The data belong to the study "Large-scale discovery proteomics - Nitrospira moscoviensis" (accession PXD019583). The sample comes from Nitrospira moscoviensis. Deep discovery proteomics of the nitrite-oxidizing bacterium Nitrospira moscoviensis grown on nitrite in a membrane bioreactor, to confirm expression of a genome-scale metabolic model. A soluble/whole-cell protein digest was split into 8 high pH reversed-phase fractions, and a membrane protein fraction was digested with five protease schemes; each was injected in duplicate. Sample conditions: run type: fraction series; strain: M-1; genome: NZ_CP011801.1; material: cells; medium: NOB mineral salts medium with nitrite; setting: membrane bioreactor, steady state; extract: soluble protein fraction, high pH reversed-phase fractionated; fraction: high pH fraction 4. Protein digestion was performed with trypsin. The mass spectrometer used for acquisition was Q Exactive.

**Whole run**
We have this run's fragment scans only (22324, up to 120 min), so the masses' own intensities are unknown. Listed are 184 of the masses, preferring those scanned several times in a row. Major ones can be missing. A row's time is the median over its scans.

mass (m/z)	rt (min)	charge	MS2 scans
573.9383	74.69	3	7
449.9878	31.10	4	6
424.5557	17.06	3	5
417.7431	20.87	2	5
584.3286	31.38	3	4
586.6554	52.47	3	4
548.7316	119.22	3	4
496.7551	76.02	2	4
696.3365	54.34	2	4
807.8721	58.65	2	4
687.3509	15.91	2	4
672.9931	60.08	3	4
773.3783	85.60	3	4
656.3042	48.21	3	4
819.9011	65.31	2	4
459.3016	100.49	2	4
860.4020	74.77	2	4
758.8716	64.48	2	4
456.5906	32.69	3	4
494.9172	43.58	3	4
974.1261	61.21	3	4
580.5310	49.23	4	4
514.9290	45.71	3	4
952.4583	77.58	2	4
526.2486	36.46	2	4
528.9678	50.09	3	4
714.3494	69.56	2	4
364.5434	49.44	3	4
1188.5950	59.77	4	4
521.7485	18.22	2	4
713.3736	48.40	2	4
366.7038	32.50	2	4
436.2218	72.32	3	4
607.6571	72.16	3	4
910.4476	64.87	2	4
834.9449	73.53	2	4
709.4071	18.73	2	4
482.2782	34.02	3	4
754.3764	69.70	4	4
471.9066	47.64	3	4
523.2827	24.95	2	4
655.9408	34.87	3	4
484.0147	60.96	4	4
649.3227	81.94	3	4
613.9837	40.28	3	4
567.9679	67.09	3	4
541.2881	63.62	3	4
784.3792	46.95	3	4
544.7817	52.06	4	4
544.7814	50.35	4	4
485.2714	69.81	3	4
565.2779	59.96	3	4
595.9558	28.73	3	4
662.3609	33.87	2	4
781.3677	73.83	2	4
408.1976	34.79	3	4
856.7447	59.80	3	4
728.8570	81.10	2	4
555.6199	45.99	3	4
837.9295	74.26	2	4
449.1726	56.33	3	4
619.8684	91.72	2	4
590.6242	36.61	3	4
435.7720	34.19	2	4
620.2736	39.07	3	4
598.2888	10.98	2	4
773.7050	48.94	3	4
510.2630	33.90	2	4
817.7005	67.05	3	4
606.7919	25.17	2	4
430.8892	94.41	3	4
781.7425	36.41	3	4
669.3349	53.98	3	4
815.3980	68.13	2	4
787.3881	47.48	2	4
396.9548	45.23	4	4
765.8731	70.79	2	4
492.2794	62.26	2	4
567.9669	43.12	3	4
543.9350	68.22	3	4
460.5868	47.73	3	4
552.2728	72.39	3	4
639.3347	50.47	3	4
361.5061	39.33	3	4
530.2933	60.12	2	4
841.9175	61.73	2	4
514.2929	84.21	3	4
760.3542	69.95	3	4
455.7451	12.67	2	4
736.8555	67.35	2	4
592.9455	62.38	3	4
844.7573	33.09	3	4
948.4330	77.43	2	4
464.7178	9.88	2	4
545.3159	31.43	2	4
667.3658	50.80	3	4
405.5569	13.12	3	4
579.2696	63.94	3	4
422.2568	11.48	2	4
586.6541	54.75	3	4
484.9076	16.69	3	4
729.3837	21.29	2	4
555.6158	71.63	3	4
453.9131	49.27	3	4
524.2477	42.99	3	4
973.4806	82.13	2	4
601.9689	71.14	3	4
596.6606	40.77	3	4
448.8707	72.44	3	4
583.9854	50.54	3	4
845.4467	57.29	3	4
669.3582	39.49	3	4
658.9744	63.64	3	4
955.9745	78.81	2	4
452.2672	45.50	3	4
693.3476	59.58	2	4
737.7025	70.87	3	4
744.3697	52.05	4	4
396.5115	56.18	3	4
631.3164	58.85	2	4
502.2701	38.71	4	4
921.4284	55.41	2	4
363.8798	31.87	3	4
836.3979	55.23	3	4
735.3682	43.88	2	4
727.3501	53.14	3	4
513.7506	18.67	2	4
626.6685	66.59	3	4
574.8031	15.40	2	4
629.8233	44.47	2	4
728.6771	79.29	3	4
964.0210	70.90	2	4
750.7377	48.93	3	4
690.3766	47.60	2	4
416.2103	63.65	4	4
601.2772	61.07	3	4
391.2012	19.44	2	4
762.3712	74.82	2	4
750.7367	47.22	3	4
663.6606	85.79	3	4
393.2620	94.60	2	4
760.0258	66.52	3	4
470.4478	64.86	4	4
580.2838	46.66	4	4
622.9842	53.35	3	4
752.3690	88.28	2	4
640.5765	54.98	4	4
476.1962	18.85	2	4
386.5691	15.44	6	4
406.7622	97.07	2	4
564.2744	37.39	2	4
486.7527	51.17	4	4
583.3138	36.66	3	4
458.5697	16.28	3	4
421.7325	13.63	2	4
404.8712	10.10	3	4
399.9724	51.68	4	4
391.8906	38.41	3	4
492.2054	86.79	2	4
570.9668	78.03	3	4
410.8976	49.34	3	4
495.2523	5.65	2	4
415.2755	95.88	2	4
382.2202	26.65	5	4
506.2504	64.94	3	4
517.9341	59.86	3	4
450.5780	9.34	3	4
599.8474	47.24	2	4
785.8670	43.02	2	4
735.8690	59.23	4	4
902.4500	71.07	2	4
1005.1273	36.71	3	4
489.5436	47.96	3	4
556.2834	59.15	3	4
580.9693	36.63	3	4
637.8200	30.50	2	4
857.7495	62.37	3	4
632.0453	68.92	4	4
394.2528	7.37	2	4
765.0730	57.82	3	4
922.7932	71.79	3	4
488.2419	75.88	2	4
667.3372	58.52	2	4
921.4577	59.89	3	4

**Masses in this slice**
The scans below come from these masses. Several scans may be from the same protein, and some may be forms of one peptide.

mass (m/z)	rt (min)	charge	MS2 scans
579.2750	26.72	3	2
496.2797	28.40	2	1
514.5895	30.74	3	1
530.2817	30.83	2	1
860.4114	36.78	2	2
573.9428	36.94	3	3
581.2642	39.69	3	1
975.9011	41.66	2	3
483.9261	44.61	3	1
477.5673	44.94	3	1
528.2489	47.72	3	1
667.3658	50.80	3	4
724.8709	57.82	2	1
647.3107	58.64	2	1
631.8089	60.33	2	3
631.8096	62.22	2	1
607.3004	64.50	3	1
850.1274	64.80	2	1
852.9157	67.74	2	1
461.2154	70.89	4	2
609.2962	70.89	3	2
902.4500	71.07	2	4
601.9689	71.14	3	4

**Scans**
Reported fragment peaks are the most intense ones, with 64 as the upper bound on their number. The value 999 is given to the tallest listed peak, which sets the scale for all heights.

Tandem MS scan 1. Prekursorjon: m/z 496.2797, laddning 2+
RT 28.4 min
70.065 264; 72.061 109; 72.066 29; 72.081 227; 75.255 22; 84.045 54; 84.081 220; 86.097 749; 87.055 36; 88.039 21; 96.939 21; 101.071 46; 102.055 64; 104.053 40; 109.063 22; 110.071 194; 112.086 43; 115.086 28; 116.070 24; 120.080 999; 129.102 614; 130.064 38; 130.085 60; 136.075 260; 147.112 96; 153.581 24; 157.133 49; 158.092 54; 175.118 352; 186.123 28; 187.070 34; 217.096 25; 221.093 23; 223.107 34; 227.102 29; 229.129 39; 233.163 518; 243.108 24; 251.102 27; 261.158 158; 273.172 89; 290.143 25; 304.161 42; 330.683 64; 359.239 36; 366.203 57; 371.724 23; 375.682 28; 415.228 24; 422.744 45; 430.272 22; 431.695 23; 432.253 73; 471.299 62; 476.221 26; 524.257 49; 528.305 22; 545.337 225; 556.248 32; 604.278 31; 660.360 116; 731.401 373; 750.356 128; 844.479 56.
Best match: FLADIKER
Confidence in the match: secure, 99%
From: Chaperone protein DnaK (dnaK, A0A0K2GIK4)
Fragment matches: 84.045 imm E-H2O, 84.081 imm K-NH3, 86.097 imm L/I, 88.039 imm D, 102.055 imm E, 112.086 imm R-NH3, 120.080 imm F, 158.092 y1-NH3, 175.118 y1, 187.070 int(AD), 233.163 a2, 261.158 b2, 273.172 y4++, 304.161 y2, 330.683 y5++, 366.203 y6++, 415.228 y3-NH3, 422.744 y7++, 432.253 y3, 528.305 y4-NH3, 545.337 y4, 660.360 y5, 731.401 y6, 844.479 y7

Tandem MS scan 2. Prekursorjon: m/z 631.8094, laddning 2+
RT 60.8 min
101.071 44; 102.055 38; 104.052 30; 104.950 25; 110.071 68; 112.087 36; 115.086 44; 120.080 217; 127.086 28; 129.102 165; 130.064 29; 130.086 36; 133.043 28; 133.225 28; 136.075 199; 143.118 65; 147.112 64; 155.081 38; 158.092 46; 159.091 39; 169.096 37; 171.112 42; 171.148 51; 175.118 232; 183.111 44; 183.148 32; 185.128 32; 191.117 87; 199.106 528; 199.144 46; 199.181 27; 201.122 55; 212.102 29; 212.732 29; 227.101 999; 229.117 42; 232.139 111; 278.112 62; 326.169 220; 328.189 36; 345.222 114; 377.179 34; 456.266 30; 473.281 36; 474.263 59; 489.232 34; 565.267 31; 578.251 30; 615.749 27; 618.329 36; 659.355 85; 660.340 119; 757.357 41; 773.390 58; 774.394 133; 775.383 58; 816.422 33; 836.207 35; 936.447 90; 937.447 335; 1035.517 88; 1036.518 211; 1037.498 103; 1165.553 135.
Best match: PEVYNWQ(deam)LGR
Confidence in the match: favoured, 70%
Other possibilities: PEVYN(deam)WQLGR - outside chance, 30%
Localization is not certain.
From: Putative Nitrite oxidoreductase, beta subunit (NITMOv2_4533, A0A0K2GJX9)
Fragment matches under the best match: 102.055 imm E, 112.087 imm R-NH3, 136.075 imm Y, 143.118 int(LG-CO), 158.092 y1-NH3, 159.091 imm W, 171.112 int(LG), 175.118 y1, 199.106 a2, 201.122 int(EV-CO), 227.101 b2, 229.117 int(EV), 232.139 y2, 278.112 int(YN), 326.169 b3, 345.222 y3, 377.179 int(VYN), 474.263 y4, 489.232 b4, 660.340 y5, 757.357 y6-NH3, 937.447 y7, 1036.518 y8, 1165.553 y9

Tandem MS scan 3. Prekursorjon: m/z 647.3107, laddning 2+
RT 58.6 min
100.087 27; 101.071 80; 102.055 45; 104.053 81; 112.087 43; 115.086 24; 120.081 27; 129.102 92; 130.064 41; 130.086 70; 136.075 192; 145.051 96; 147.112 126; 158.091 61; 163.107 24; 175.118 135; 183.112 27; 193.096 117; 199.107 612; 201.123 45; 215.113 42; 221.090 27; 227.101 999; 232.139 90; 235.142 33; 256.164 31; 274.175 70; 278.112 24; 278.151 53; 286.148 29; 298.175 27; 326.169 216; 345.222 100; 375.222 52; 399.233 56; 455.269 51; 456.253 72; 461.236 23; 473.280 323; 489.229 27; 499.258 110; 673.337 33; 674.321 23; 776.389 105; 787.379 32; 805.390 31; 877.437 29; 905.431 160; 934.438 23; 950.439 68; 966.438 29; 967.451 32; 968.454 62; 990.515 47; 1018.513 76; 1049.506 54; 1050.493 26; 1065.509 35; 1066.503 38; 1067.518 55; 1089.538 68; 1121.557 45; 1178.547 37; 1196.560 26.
Best match: PEVYNW(diox)QLGR
Confidence in the match: probable, 90%
From: Putative Nitrite oxidoreductase, beta subunit (NITMOv2_4533, A0A0K2GJX9)
Fragment matches: 101.071 imm Q, 102.055 imm E, 112.087 imm R-NH3, 136.075 imm Y, 158.091 y1-NH3, 175.118 y1, 199.107 a2, 215.113 y2-NH3, 227.101 b2, 232.139 y2, 278.112 int(YN), 298.175 a3, 326.169 b3, 345.222 y3, 455.269 y4-H2O, 456.253 y4-NH3, 461.236 a4, 473.280 y4, 489.229 b4, 674.321 y5-NH3, 805.390 y6, 968.454 y7, 1050.493 y8-NH3, 1067.518 y8, 1178.547 y9-H2O, 1196.560 y9

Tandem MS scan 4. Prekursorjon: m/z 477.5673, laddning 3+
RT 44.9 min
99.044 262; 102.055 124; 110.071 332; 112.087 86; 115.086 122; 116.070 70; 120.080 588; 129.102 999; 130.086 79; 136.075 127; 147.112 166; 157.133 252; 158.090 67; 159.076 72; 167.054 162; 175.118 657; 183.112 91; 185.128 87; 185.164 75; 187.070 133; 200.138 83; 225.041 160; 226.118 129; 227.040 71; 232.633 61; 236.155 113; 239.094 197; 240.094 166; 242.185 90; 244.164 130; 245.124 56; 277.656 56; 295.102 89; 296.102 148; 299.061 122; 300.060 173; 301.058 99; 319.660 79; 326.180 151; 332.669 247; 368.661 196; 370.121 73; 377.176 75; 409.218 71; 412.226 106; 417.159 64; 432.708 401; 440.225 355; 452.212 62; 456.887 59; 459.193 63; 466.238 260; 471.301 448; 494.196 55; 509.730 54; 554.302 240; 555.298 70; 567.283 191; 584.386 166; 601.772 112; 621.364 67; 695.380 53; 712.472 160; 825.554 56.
Best match: ALVEGIDKTGFSR plus a calcium ion in place of two protons (+37.947 Da), site not determined
Confidence in the match: probable, 90%
From: Putative Nitrite oxidoreductase, beta subunit (NITMOv2_4533, A0A0K2GJX9)
Fragment matches: 102.055 imm E, 112.087 imm R-NH3, 120.080 imm F, 157.133 a2, 158.090 y1-NH3, 175.118 y1, 185.128 b2, 245.124 y2-NH3, 409.218 y3, 432.708 b8++, 466.238 y4, 509.730 y9++, 567.283 y5, 695.380 y6

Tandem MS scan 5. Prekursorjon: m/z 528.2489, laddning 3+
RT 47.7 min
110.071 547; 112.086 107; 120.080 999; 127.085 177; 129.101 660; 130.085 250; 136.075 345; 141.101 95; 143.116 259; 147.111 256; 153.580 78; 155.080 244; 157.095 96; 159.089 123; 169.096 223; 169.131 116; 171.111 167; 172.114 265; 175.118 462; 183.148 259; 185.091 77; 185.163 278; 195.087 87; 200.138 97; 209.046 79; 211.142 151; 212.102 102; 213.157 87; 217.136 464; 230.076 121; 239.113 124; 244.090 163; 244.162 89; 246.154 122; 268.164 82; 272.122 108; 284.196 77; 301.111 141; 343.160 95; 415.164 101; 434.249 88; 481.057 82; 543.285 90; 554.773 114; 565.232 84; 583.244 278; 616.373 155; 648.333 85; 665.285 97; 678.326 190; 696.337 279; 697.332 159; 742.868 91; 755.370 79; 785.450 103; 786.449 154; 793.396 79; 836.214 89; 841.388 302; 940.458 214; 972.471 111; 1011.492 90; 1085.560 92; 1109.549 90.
Best match: MLDNPAVYEDMKR at M+1
Confidence in the match: secure, 99%
From: Lipid-A-disaccharide synthase (lpxB, A0A0K2GG48)
Fragment matches: 112.086 imm R-NH3, 136.075 imm Y, 175.118 y1, 217.136 a2, 434.249 y3, 554.773 y9++, 678.326 y5, 841.388 y6, 940.458 y7, 1011.492 y8

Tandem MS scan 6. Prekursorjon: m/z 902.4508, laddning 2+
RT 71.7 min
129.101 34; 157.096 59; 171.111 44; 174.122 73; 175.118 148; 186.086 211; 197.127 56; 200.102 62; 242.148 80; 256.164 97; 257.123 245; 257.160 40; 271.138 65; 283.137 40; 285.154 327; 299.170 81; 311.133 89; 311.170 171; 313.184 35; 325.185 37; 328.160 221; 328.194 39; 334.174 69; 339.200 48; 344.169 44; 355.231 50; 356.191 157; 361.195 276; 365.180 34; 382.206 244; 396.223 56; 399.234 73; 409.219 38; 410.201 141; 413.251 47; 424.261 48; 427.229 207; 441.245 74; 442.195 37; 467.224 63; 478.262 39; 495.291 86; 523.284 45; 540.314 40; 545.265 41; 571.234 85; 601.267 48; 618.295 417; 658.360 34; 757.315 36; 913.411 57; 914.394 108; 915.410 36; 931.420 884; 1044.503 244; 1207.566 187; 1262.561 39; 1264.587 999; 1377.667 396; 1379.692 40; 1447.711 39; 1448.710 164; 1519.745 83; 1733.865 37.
Best match: VGQAAIGYIPTDQEWR
Confidence in the match: secure, 99%
From: Putative Nitrite oxidoreductase, beta subunit (NITMOv2_4533, A0A0K2GJX9)
Fragment matches: 129.101 a2, 157.096 b2, 171.111 int(IG), 175.118 y1, 186.086 int(GQ), 200.102 int(QA), 242.148 int(AIG), 256.164 int(AAI), 257.123 int(GQA), 257.160 a3, 271.138 int(QAA), 285.154 b3, 313.184 int(AAIG), 328.160 int(GQAA), 328.194 a4, 334.174 int(IGY), 344.169 y2-NH3, 356.191 b4, 361.195 y2, 399.234 a5, 409.219 b5-H2O, 410.201 b5-NH3, 427.229 b5, 523.284 b6-NH3, 540.314 b6, 571.234 int(PTDQE), 601.267 y4-NH3, 618.295 y4, 757.315 int(PTDQEW), 913.411 y7-H2O, 914.394 y7-NH3, 931.420 y7, 1044.503 y8, 1207.566 y9, 1264.587 y10, 1377.667 y11, 1448.710 y12, 1519.745 y13

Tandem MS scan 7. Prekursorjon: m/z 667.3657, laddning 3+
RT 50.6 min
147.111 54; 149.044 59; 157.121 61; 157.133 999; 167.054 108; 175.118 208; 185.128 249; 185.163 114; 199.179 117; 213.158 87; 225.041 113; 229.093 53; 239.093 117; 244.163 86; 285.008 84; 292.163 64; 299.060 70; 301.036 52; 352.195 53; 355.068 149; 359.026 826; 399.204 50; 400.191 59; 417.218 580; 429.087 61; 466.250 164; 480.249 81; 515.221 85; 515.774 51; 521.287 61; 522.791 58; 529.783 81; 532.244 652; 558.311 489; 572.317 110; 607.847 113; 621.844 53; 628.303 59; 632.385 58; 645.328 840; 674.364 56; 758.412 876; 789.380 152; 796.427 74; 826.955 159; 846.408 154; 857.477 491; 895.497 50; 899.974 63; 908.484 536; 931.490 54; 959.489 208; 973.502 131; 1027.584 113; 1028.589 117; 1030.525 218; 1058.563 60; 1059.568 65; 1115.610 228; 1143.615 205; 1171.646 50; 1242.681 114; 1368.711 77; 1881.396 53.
Best match: AIYKRPEDGIVLIDQNR
Confidence in the match: secure, 99%
From: Putative Nitrite oxidoreductase, beta subunit (NITMOv2_4533, A0A0K2GJX9)
Fragment matches: 157.133 a2, 175.118 y1, 185.128 b2, 185.163 int(IV-CO), 213.158 int(IV), 292.163 int(YK), 400.191 y3-NH3, 417.218 y3, 515.221 y4-NH3, 532.244 y4, 621.844 b11++, 628.303 y5-NH3, 632.385 b5, 645.328 y5, 758.412 y6, 826.955 y14++, 857.477 y7, 899.974 y15-NH3++, 908.484 y15++, 973.502 b8, 1027.584 y9, 1028.589 y9 isotope, 1030.525 b9, 1115.610 a10, 1143.615 b10, 1242.681 b11, 1368.711 y12

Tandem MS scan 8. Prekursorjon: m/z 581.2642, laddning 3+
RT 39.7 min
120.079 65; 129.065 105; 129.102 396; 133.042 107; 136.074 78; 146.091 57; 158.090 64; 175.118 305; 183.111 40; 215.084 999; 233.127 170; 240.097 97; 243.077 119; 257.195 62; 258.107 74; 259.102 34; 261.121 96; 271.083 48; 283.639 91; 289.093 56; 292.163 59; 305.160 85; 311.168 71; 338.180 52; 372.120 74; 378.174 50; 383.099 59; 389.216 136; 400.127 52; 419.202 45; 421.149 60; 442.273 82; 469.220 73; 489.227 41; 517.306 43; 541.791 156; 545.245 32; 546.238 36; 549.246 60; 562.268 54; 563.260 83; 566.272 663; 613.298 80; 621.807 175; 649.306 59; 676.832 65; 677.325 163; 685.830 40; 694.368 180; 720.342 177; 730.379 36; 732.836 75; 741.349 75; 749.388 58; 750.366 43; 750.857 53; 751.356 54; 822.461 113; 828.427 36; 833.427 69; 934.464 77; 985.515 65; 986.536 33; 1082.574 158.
Best match: C(pyrocam)VEQC(cam)PYKKPMYR
Confidence in the match: favoured, 75%
From: Putative Nitrite oxidoreductase, beta subunit (NITMOv2_4533, A0A0K2GJX9), if the peptide is right
Fragment matches: 133.042 imm C(cam), 136.074 imm Y, 158.090 y1-NH3, 175.118 y1, 215.084 a2, 233.127 int(PY-CO), 240.097 int(EQ-H2O), 243.077 b2, 257.195 int(KK), 258.107 int(EQ), 261.121 int(PY), 283.639 y4++, 289.093 int(QC(cam)), 292.163 int(YK), 338.180 y2, 372.120 b3, 389.216 int(PYK), 421.149 int(C(cam)PY), 469.220 y3, 517.306 int(PYKK), 541.791 y8++, 549.246 y4-NH3, 566.272 y4, 613.298 y9-NH3++, 621.807 y9++, 677.325 y10-NH3++, 685.830 y10++, 694.368 y5, 741.349 y11-H2O++, 822.461 y6, 985.515 y7, 1082.574 y8

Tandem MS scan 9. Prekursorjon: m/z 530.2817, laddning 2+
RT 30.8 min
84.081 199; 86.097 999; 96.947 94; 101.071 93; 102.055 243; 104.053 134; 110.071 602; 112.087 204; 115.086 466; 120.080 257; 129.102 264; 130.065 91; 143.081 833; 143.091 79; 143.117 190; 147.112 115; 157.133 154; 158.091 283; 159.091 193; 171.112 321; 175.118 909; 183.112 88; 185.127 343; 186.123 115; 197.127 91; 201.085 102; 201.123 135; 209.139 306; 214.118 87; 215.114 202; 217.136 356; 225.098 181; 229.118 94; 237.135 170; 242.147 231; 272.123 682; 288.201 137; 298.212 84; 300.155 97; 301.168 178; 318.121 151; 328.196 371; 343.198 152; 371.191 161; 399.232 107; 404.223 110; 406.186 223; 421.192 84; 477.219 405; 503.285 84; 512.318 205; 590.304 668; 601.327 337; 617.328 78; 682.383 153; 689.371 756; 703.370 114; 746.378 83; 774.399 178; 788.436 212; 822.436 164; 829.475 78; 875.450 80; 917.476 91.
Best match: AAEVVLAAC(cam)R
Confidence in the match: secure, 99%
From: Lipid-A-disaccharide synthase (lpxB, A0A0K2GG48)
Fragment matches: 86.097 imm L/I, 102.055 imm E, 112.087 imm R-NH3, 115.086 a2, 143.081 b2, 157.133 int(LA-CO), 158.091 y1-NH3, 175.118 y1, 185.127 int(LA), 201.085 int(AE), 201.123 int(EV-CO), 229.118 int(EV), 272.123 b3, 300.155 int(AEV), 318.121 y2-NH3, 343.198 a4, 371.191 b4, 406.186 y3, 477.219 y4, 590.304 y5, 689.371 y6, 788.436 y7, 917.476 y8

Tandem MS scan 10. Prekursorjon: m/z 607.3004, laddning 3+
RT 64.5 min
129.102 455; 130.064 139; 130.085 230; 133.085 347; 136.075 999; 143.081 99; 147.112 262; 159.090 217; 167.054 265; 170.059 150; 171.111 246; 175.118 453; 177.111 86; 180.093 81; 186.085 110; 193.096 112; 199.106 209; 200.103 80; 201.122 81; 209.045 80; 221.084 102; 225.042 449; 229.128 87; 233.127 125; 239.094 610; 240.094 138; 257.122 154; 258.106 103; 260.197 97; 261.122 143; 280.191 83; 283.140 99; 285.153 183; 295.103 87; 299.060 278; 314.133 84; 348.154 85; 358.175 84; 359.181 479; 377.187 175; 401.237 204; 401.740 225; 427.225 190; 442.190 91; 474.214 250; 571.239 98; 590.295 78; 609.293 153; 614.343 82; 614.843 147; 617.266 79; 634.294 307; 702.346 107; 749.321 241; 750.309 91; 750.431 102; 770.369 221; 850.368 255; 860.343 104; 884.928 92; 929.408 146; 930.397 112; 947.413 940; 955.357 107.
Compared with scan 6, this peptide measures about 15.99 Da heavier. Recurring here: that scan's b3, b5 and y1. Shifted by that mass: that scan's y2 to 377.187, y4 to 634.294, y7 to 947.413.
Best match: VGQAAIGYIPTDQEW(ox)R
Confidence in the match: probable, 90%
From: Putative Nitrite oxidoreductase, beta subunit (NITMOv2_4533, A0A0K2GJX9)
Fragment matches: 129.102 a2, 136.075 imm Y, 159.090 imm W, 175.118 y1, 257.122 int(GQA), 285.153 b3, 314.133 int(PTD), 359.181 y2-H2O, 377.187 y2, 427.225 b5, 442.190 int(PTDQ), 474.214 y7++, 617.266 y4-NH3, 634.294 y4, 749.321 y5, 850.368 y6, 929.408 y7-H2O, 930.397 y7-NH3, 947.413 y7

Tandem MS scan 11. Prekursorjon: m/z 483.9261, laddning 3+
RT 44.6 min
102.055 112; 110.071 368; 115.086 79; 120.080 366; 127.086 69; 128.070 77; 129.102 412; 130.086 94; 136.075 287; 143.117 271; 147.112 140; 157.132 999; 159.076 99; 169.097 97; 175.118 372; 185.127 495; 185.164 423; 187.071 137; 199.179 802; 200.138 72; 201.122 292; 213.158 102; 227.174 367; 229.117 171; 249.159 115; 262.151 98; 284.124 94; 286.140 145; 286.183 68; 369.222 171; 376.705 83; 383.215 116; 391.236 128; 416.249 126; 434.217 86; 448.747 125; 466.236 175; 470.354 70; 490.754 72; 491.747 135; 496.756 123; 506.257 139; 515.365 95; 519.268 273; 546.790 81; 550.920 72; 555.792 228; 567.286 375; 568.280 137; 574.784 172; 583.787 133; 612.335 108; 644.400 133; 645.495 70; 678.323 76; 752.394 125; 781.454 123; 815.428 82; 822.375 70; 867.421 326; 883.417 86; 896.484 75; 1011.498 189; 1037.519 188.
Against scan 4, this peptide measures about 19.08 Da heavier. Recurring here: scan 4's b2, y1, y4 and y5. Shifted by that mass, divided by the ion's charge: scan 4's y9++ to 519.268.
Best match: ALVEGIDK(cam)TGFSR
Confidence in the match: probable, 90%
From: Putative Nitrite oxidoreductase, beta subunit (NITMOv2_4533, A0A0K2GJX9)
Fragment matches: 102.055 imm E, 120.080 imm F, 157.132 a2, 175.118 y1, 185.127 b2, 262.151 y2, 376.705 y6++, 434.217 y7++, 466.236 y4, 490.754 y8++, 519.268 y9++, 567.286 y5, 574.784 y10-H2O++, 583.787 y10++, 752.394 y6, 867.421 y7, 1037.519 y9

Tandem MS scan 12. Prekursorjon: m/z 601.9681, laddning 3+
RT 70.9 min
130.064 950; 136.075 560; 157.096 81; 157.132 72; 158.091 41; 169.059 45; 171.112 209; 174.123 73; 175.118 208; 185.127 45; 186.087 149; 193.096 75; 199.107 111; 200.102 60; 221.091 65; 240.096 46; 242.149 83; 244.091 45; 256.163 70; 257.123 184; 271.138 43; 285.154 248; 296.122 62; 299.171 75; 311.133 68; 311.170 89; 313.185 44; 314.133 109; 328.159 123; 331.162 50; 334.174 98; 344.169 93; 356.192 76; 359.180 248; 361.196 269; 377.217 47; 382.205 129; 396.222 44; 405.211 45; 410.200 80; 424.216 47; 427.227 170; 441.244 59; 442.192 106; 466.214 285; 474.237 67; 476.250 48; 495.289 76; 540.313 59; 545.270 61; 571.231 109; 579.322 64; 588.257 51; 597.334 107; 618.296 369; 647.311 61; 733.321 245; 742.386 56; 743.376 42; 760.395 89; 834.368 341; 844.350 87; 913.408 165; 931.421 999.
The same neutral mass as scan 6, in a different charge state. The peaks in common include scan 6's b3, b4, b5, b6, y1, y2, y4 and y7.
Best match: VGQAAIGYIPTDQEWR
Confidence in the match: secure, 99%
From: Putative Nitrite oxidoreductase, beta subunit (NITMOv2_4533, A0A0K2GJX9)
Fragment matches: 136.075 imm Y, 157.096 b2, 157.132 int(AI-CO), 158.091 y1-NH3, 171.112 int(IG), 175.118 y1, 185.127 int(AI), 186.087 int(GQ), 193.096 int(GY-CO), 199.107 int(PT), 200.102 int(QA), 221.091 int(GY), 242.149 int(AIG), 244.091 int(DQ), 256.163 int(AAI), 257.123 int(GQA), 271.138 int(QAA), 285.154 b3, 296.122 int(PTD-H2O), 313.185 int(AAIG), 314.133 int(PTD), 328.159 int(GQAA), 334.174 int(IGY), 344.169 y2-NH3, 356.192 b4, 361.196 y2, 405.211 int(AIGY), 410.200 b5-NH3, 427.227 b5, 442.192 int(PTDQ), 466.214 y7++, 540.313 b6, 571.231 int(PTDQE), 579.322 b7-H2O, 597.334 b7, 618.296 y4, 733.321 y5, 742.386 b8-H2O, 760.395 b8, 834.368 y6, 913.408 y7-H2O, 931.421 y7

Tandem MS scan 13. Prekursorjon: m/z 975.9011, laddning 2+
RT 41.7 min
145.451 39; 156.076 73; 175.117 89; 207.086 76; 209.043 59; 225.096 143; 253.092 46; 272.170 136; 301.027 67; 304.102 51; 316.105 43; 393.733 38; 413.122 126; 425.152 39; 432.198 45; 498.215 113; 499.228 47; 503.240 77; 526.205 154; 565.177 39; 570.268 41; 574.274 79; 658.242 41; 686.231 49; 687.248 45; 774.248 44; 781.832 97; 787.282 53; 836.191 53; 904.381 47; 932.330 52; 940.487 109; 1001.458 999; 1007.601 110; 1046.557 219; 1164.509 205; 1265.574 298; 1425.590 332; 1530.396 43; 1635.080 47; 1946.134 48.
Best match: IC(cam)N(deam)HC(cam)TYPGC(cam)LAAC(cam)PR
Confidence in the match: probable, 95%
From: Putative Nitrite oxidoreductase, beta subunit (NITMOv2_4533, A0A0K2GJX9)
Fragment matches: 175.117 y1, 225.096 int(N(deam)H-CO), 253.092 int(N(deam)H), 272.170 y2, 413.122 int(C(cam)N(deam)H), 432.198 y3, 499.228 int(PGC(cam)LA), 503.240 y4, 526.205 b4, 570.268 int(PGC(cam)LAA), 574.274 y5, 658.242 a5, 686.231 b5, 781.832 y13++, 787.282 b6, 932.330 b7-H2O, 1001.458 y9, 1164.509 y10, 1265.574 y11, 1425.590 y12

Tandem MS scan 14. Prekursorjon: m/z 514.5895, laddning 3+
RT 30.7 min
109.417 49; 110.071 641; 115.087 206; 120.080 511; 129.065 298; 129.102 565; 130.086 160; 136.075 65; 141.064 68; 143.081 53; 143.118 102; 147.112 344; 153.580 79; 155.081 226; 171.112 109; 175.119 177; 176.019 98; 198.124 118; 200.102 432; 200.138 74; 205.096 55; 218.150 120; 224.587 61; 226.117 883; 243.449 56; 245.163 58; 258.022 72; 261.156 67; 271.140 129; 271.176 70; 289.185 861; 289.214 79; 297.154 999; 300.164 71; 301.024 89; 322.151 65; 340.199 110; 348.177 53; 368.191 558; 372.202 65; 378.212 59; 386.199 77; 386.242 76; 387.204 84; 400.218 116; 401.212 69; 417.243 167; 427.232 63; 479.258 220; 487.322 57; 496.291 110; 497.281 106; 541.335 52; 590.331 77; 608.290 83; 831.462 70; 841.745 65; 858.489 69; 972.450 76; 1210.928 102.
Best match: AGAAGAAVSTHWAEGGK at M+1
Confidence in the match: favoured, 70%
From: Formate--tetrahydrofolate ligase (fhs, A0A0K2GHY3), if the peptide is right
Fragment matches: 110.071 imm H, 129.065 b2, 129.102 y1-H2O, 130.086 y1-NH3, 147.112 y1, 200.102 b3, 261.156 y3, 271.140 b4, 972.450 y9

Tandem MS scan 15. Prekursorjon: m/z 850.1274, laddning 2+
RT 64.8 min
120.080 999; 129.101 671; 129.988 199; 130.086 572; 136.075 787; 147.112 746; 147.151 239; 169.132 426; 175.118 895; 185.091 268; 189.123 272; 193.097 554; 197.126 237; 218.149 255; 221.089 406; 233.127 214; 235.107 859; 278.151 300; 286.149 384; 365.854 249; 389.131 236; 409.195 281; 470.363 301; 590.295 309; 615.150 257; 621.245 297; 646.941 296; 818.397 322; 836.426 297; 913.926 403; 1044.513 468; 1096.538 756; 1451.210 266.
Best match: not identified

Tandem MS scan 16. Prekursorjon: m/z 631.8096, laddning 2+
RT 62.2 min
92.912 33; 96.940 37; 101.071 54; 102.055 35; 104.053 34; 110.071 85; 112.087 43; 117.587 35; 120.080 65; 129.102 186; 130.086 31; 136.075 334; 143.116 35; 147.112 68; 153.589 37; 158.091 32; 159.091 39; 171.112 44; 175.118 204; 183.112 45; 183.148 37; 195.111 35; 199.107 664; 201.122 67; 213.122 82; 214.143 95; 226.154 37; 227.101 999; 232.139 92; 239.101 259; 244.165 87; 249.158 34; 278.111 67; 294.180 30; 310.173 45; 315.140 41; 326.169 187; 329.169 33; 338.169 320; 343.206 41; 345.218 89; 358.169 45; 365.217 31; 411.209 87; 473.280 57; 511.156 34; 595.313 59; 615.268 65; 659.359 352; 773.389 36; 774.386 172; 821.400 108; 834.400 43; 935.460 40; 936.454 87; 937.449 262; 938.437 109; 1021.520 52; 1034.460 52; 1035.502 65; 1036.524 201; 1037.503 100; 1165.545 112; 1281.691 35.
Against scan 3, the neutral mass is about 31.00 Da lighter. The peaks in common include scan 3's b2, b3, y1, y2 and y4. Moved by the same mass: scan 3's y6 to 774.386, y7 to 937.449, y8 to 1036.524.
Best match: PEVYN(deam)WQLGR
Confidence in the match: secure, 99%
From: Putative Nitrite oxidoreductase, beta subunit (NITMOv2_4533, A0A0K2GJX9)
Fragment matches: 101.071 imm Q, 102.055 imm E, 112.087 imm R-NH3, 136.075 imm Y, 143.116 int(LG-CO), 158.091 y1-NH3, 159.091 imm W, 171.112 int(LG), 175.118 y1, 199.107 a2, 227.101 b2, 232.139 y2, 326.169 b3, 473.280 y4, 659.359 y5, 774.386 y6, 937.449 y7, 1036.524 y8

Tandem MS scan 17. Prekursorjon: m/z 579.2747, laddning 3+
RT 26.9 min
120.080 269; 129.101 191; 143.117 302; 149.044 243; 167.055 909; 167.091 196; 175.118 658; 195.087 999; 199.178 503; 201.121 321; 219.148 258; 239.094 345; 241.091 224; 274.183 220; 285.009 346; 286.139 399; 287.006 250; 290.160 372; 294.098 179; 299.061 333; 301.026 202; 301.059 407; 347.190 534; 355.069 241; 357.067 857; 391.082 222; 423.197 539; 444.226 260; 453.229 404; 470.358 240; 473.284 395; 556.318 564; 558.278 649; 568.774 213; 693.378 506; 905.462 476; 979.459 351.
Best match: HGIDLSGSPDHM(ox)QAVR
Confidence in the match: probable, 90%
From: Chaperone protein DnaK (dnaK, A0A0K2GIK4)
Fragment matches: 167.091 a2, 175.118 y1, 195.087 b2, 274.183 y2, 286.139 int(GID), 290.160 b3-H2O, 423.197 b4, 473.284 y4, 556.318 y5-CH4SO, 693.378 y6-CH4SO, 905.462 y8-CH4SO, 979.459 b10

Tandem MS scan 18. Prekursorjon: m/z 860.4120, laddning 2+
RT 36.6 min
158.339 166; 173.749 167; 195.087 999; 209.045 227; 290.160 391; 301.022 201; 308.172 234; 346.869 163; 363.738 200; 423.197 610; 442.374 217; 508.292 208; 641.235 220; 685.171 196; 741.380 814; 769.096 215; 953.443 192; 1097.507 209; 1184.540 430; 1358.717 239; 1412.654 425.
Best match: HGIDLSGSPDHMQAVR
Confidence in the match: probable, 90%
From: Chaperone protein DnaK (dnaK, A0A0K2GIK4)
Fragment matches: 195.087 b2, 290.160 b3-H2O, 308.172 b3, 423.197 b4, 741.380 y6, 1097.507 y10, 1184.540 y11, 1412.654 y13

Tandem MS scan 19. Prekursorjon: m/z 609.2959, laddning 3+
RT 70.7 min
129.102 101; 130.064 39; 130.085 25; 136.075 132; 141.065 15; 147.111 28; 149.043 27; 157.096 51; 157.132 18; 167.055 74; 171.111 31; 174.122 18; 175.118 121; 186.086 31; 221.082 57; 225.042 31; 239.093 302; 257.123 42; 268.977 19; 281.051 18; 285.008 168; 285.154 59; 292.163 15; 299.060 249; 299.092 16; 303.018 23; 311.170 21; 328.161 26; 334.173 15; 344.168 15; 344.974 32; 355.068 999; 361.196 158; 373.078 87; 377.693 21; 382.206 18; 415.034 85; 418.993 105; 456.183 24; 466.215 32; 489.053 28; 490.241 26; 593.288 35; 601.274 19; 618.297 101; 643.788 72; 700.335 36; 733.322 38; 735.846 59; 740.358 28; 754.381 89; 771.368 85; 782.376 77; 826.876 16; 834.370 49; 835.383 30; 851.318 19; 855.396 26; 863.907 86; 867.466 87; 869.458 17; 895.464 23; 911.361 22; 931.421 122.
Best match: unassigned

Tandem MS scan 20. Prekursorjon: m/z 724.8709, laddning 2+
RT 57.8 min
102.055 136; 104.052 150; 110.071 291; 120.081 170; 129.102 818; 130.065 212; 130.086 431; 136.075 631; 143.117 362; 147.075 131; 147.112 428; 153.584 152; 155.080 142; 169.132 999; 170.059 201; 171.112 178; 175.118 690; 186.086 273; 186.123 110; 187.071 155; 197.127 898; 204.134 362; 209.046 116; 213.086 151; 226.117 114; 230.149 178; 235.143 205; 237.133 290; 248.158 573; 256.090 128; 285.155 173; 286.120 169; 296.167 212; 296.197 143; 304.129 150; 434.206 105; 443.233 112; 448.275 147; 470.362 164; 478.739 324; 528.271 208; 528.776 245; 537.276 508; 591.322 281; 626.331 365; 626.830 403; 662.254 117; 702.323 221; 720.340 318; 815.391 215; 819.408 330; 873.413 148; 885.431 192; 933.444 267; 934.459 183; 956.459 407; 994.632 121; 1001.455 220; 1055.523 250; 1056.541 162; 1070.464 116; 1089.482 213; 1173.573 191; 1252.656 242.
Best match: (pyro)-QRAESFLGESITK
Confidence in the match: probable, 90%
From: Chaperone protein DnaK (dnaK, A0A0K2GIK4)
Fragment matches: 102.055 imm E, 120.081 imm F, 129.102 y1-H2O, 130.086 y1-NH3, 147.112 y1, 230.149 y2-H2O, 248.158 y2, 448.275 y4, 702.323 b6, 815.391 b7, 1001.455 b9, 1070.464 b10-H2O

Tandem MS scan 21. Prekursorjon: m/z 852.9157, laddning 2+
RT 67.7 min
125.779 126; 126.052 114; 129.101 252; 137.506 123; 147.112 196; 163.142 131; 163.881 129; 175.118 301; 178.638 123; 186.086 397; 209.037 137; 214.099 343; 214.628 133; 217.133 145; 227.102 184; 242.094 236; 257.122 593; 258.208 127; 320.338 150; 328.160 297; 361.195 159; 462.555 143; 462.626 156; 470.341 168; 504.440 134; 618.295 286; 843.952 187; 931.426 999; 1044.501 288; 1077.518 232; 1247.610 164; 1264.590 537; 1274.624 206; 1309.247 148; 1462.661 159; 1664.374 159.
Against scan 12, the neutral mass is about 99.07 Da lighter. Shared peaks include that scan's y1, y2, y4 and y7. Moved by the same mass: scan 12's b3 to 186.086 (b2 here), b4 to 257.122 (b3 here), b5 to 328.160 (b4 here).
Best match: GQAAIGYIPTDQEWR
Confidence in the match: secure, 99%
From: Putative Nitrite oxidoreductase, beta subunit (NITMOv2_4533, A0A0K2GJX9)
Fragment matches: 175.118 y1, 186.086 b2, 257.122 b3, 328.160 b4, 361.195 y2, 618.295 y4, 931.426 y7, 1044.501 y8, 1264.590 y10

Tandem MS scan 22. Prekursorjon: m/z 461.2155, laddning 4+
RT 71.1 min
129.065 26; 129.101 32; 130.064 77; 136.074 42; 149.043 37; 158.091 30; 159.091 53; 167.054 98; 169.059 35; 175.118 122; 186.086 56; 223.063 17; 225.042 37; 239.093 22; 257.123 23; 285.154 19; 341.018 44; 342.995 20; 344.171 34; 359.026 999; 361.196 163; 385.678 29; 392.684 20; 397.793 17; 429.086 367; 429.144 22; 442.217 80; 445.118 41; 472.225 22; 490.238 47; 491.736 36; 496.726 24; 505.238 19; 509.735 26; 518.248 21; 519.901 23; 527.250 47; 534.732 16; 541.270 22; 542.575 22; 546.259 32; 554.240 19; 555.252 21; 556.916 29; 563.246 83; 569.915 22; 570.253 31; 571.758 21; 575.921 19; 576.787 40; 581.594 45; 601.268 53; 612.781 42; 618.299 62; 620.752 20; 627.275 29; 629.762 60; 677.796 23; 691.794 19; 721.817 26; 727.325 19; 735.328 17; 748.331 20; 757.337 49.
Best match: VGQAAIGYIPTDQEWR + a calcium ion in place of two protons (+37.947 Da) (site open)
Confidence in the match: uncertain, 40%
From: Putative Nitrite oxidoreductase, beta subunit (NITMOv2_4533, A0A0K2GJX9), if the peptide is right
Fragment matches: 129.101 a2, 136.074 imm Y, 158.091 y1-NH3, 159.091 imm W, 175.118 y1, 285.154 b3, 344.171 y2-NH3, 361.196 y2, 472.225 y3-H2O, 490.238 y3, 601.268 y4-NH3, 618.299 y4

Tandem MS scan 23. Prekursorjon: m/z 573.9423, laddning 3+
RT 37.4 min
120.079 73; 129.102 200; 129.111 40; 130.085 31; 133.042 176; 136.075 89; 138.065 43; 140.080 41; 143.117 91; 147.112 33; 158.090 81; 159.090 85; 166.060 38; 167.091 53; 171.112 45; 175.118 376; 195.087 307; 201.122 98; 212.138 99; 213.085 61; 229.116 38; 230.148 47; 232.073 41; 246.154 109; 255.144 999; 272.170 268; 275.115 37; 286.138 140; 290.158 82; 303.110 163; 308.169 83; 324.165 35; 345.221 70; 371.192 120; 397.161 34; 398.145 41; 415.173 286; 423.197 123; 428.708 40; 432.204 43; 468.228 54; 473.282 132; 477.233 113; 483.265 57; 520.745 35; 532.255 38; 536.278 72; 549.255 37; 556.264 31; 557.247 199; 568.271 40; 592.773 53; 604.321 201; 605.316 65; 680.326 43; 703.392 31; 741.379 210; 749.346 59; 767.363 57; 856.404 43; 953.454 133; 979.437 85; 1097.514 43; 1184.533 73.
Same neutral mass as scan 18, at another charge. Recurring here: that scan's b2, b3, b4, y6, y10 and y11.
Best match: HGIDLSGSPDHMQAVR
Confidence in the match: secure, 99%
From: Chaperone protein DnaK (dnaK, A0A0K2GIK4)
Fragment matches: 143.117 int(GI-CO), 158.090 y1-NH3, 167.091 a2, 171.112 int(GI), 175.118 y1, 195.087 b2, 201.122 int(LS), 213.085 int(PD), 229.116 int(ID), 286.138 int(GID), 290.158 b3-H2O, 308.169 b3, 345.221 y3, 371.192 y6++, 397.161 int(HMQ), 423.197 b4, 428.708 y7++, 468.228 y8-H2O++, 473.282 y4, 477.233 y8++, 520.745 y9++, 536.278 b5, 549.255 y10++, 568.271 precursor-NH3+++, 592.773 y11++, 604.321 y5, 680.326 b7, 741.379 y6, 749.346 b8-H2O, 767.363 b8, 856.404 y7, 953.454 y8, 979.437 b10, 1097.514 y10, 1184.533 y11

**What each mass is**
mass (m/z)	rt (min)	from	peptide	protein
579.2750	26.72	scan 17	HGIDLSGSPDHM(ox)QAVR	dnaK
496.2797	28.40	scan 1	FLADIKER	dnaK
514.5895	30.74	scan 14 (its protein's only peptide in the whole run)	AGAAGAAVSTHWAEGGK at M+1 (uncertain)	fhs, if the peptide is right (rests on one peptide)
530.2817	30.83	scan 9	AAEVVLAAC(cam)R	lpxB
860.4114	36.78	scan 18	HGIDLSGSPDHMQAVR	dnaK
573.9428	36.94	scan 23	HGIDLSGSPDHMQAVR	dnaK
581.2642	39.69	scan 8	C(pyrocam)VEQC(cam)PYKKPMYR (uncertain)	Putative Nitrite oxidoreductase, beta subunit (A0A0K2GJX9), if the peptide is right
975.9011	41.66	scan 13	IC(cam)N(deam)HC(cam)TYPGC(cam)LAAC(cam)PR	Putative Nitrite oxidoreductase, beta subunit (A0A0K2GJX9)
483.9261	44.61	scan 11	ALVEGIDK(cam)TGFSR	Putative Nitrite oxidoreductase, beta subunit (A0A0K2GJX9)
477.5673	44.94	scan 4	ALVEGIDKTGFSR, carrying a calcium ion in place of two protons (+37.947 Da) at an undetermined site	Putative Nitrite oxidoreductase, beta subunit (A0A0K2GJX9)
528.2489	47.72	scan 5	MLDNPAVYEDMKR at M+1	lpxB
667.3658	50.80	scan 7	AIYKRPEDGIVLIDQNR	Putative Nitrite oxidoreductase, beta subunit (A0A0K2GJX9)
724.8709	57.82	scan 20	(pyro)-QRAESFLGESITK	dnaK
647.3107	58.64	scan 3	PEVYNW(diox)QLGR	Putative Nitrite oxidoreductase, beta subunit (A0A0K2GJX9)
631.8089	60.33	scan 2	PEVYNWQ(deam)LGR (site uncertain)	Putative Nitrite oxidoreductase, beta subunit (A0A0K2GJX9)
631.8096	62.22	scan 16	PEVYN(deam)WQLGR	Putative Nitrite oxidoreductase, beta subunit (A0A0K2GJX9)
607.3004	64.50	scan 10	VGQAAIGYIPTDQEW(ox)R	Putative Nitrite oxidoreductase, beta subunit (A0A0K2GJX9)
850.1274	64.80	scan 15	no label	-
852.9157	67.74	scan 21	GQAAIGYIPTDQEWR	Putative Nitrite oxidoreductase, beta subunit (A0A0K2GJX9)
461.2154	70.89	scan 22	VGQAAIGYIPTDQEWR + a calcium ion in place of two protons (+37.947 Da) (site open) (only a guess)	Putative Nitrite oxidoreductase, beta subunit (A0A0K2GJX9), if the peptide is right
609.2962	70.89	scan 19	no label	-
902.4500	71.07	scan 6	VGQAAIGYIPTDQEWR	Putative Nitrite oxidoreductase, beta subunit (A0A0K2GJX9)
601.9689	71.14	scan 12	VGQAAIGYIPTDQEWR	Putative Nitrite oxidoreductase, beta subunit (A0A0K2GJX9)

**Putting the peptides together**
- Scans 1, 17, 18, 20 and 23: 3 peptides of Chaperone protein DnaK (dnaK, A0A0K2GIK4). These scans cover residues 121-133 and 231-254 of its 606 residues.
- Scans 2, 3, 4, 6, 7, 10, 11, 12, 13, 16 and 21: 6 peptides of Putative Nitrite oxidoreductase, beta subunit (NITMOv2_4533, A0A0K2GJX9). These scans cover residues 2-11, 120-135, 149-161, 185-200 and 202-218 of its 429 residues. Scans 8 and 22 may belong here too.
- Scans 5 and 9: 2 peptides of Lipid-A-disaccharide synthase (lpxB, A0A0K2GG48). These scans cover residues 336-348 and 366-375 of its 376 residues.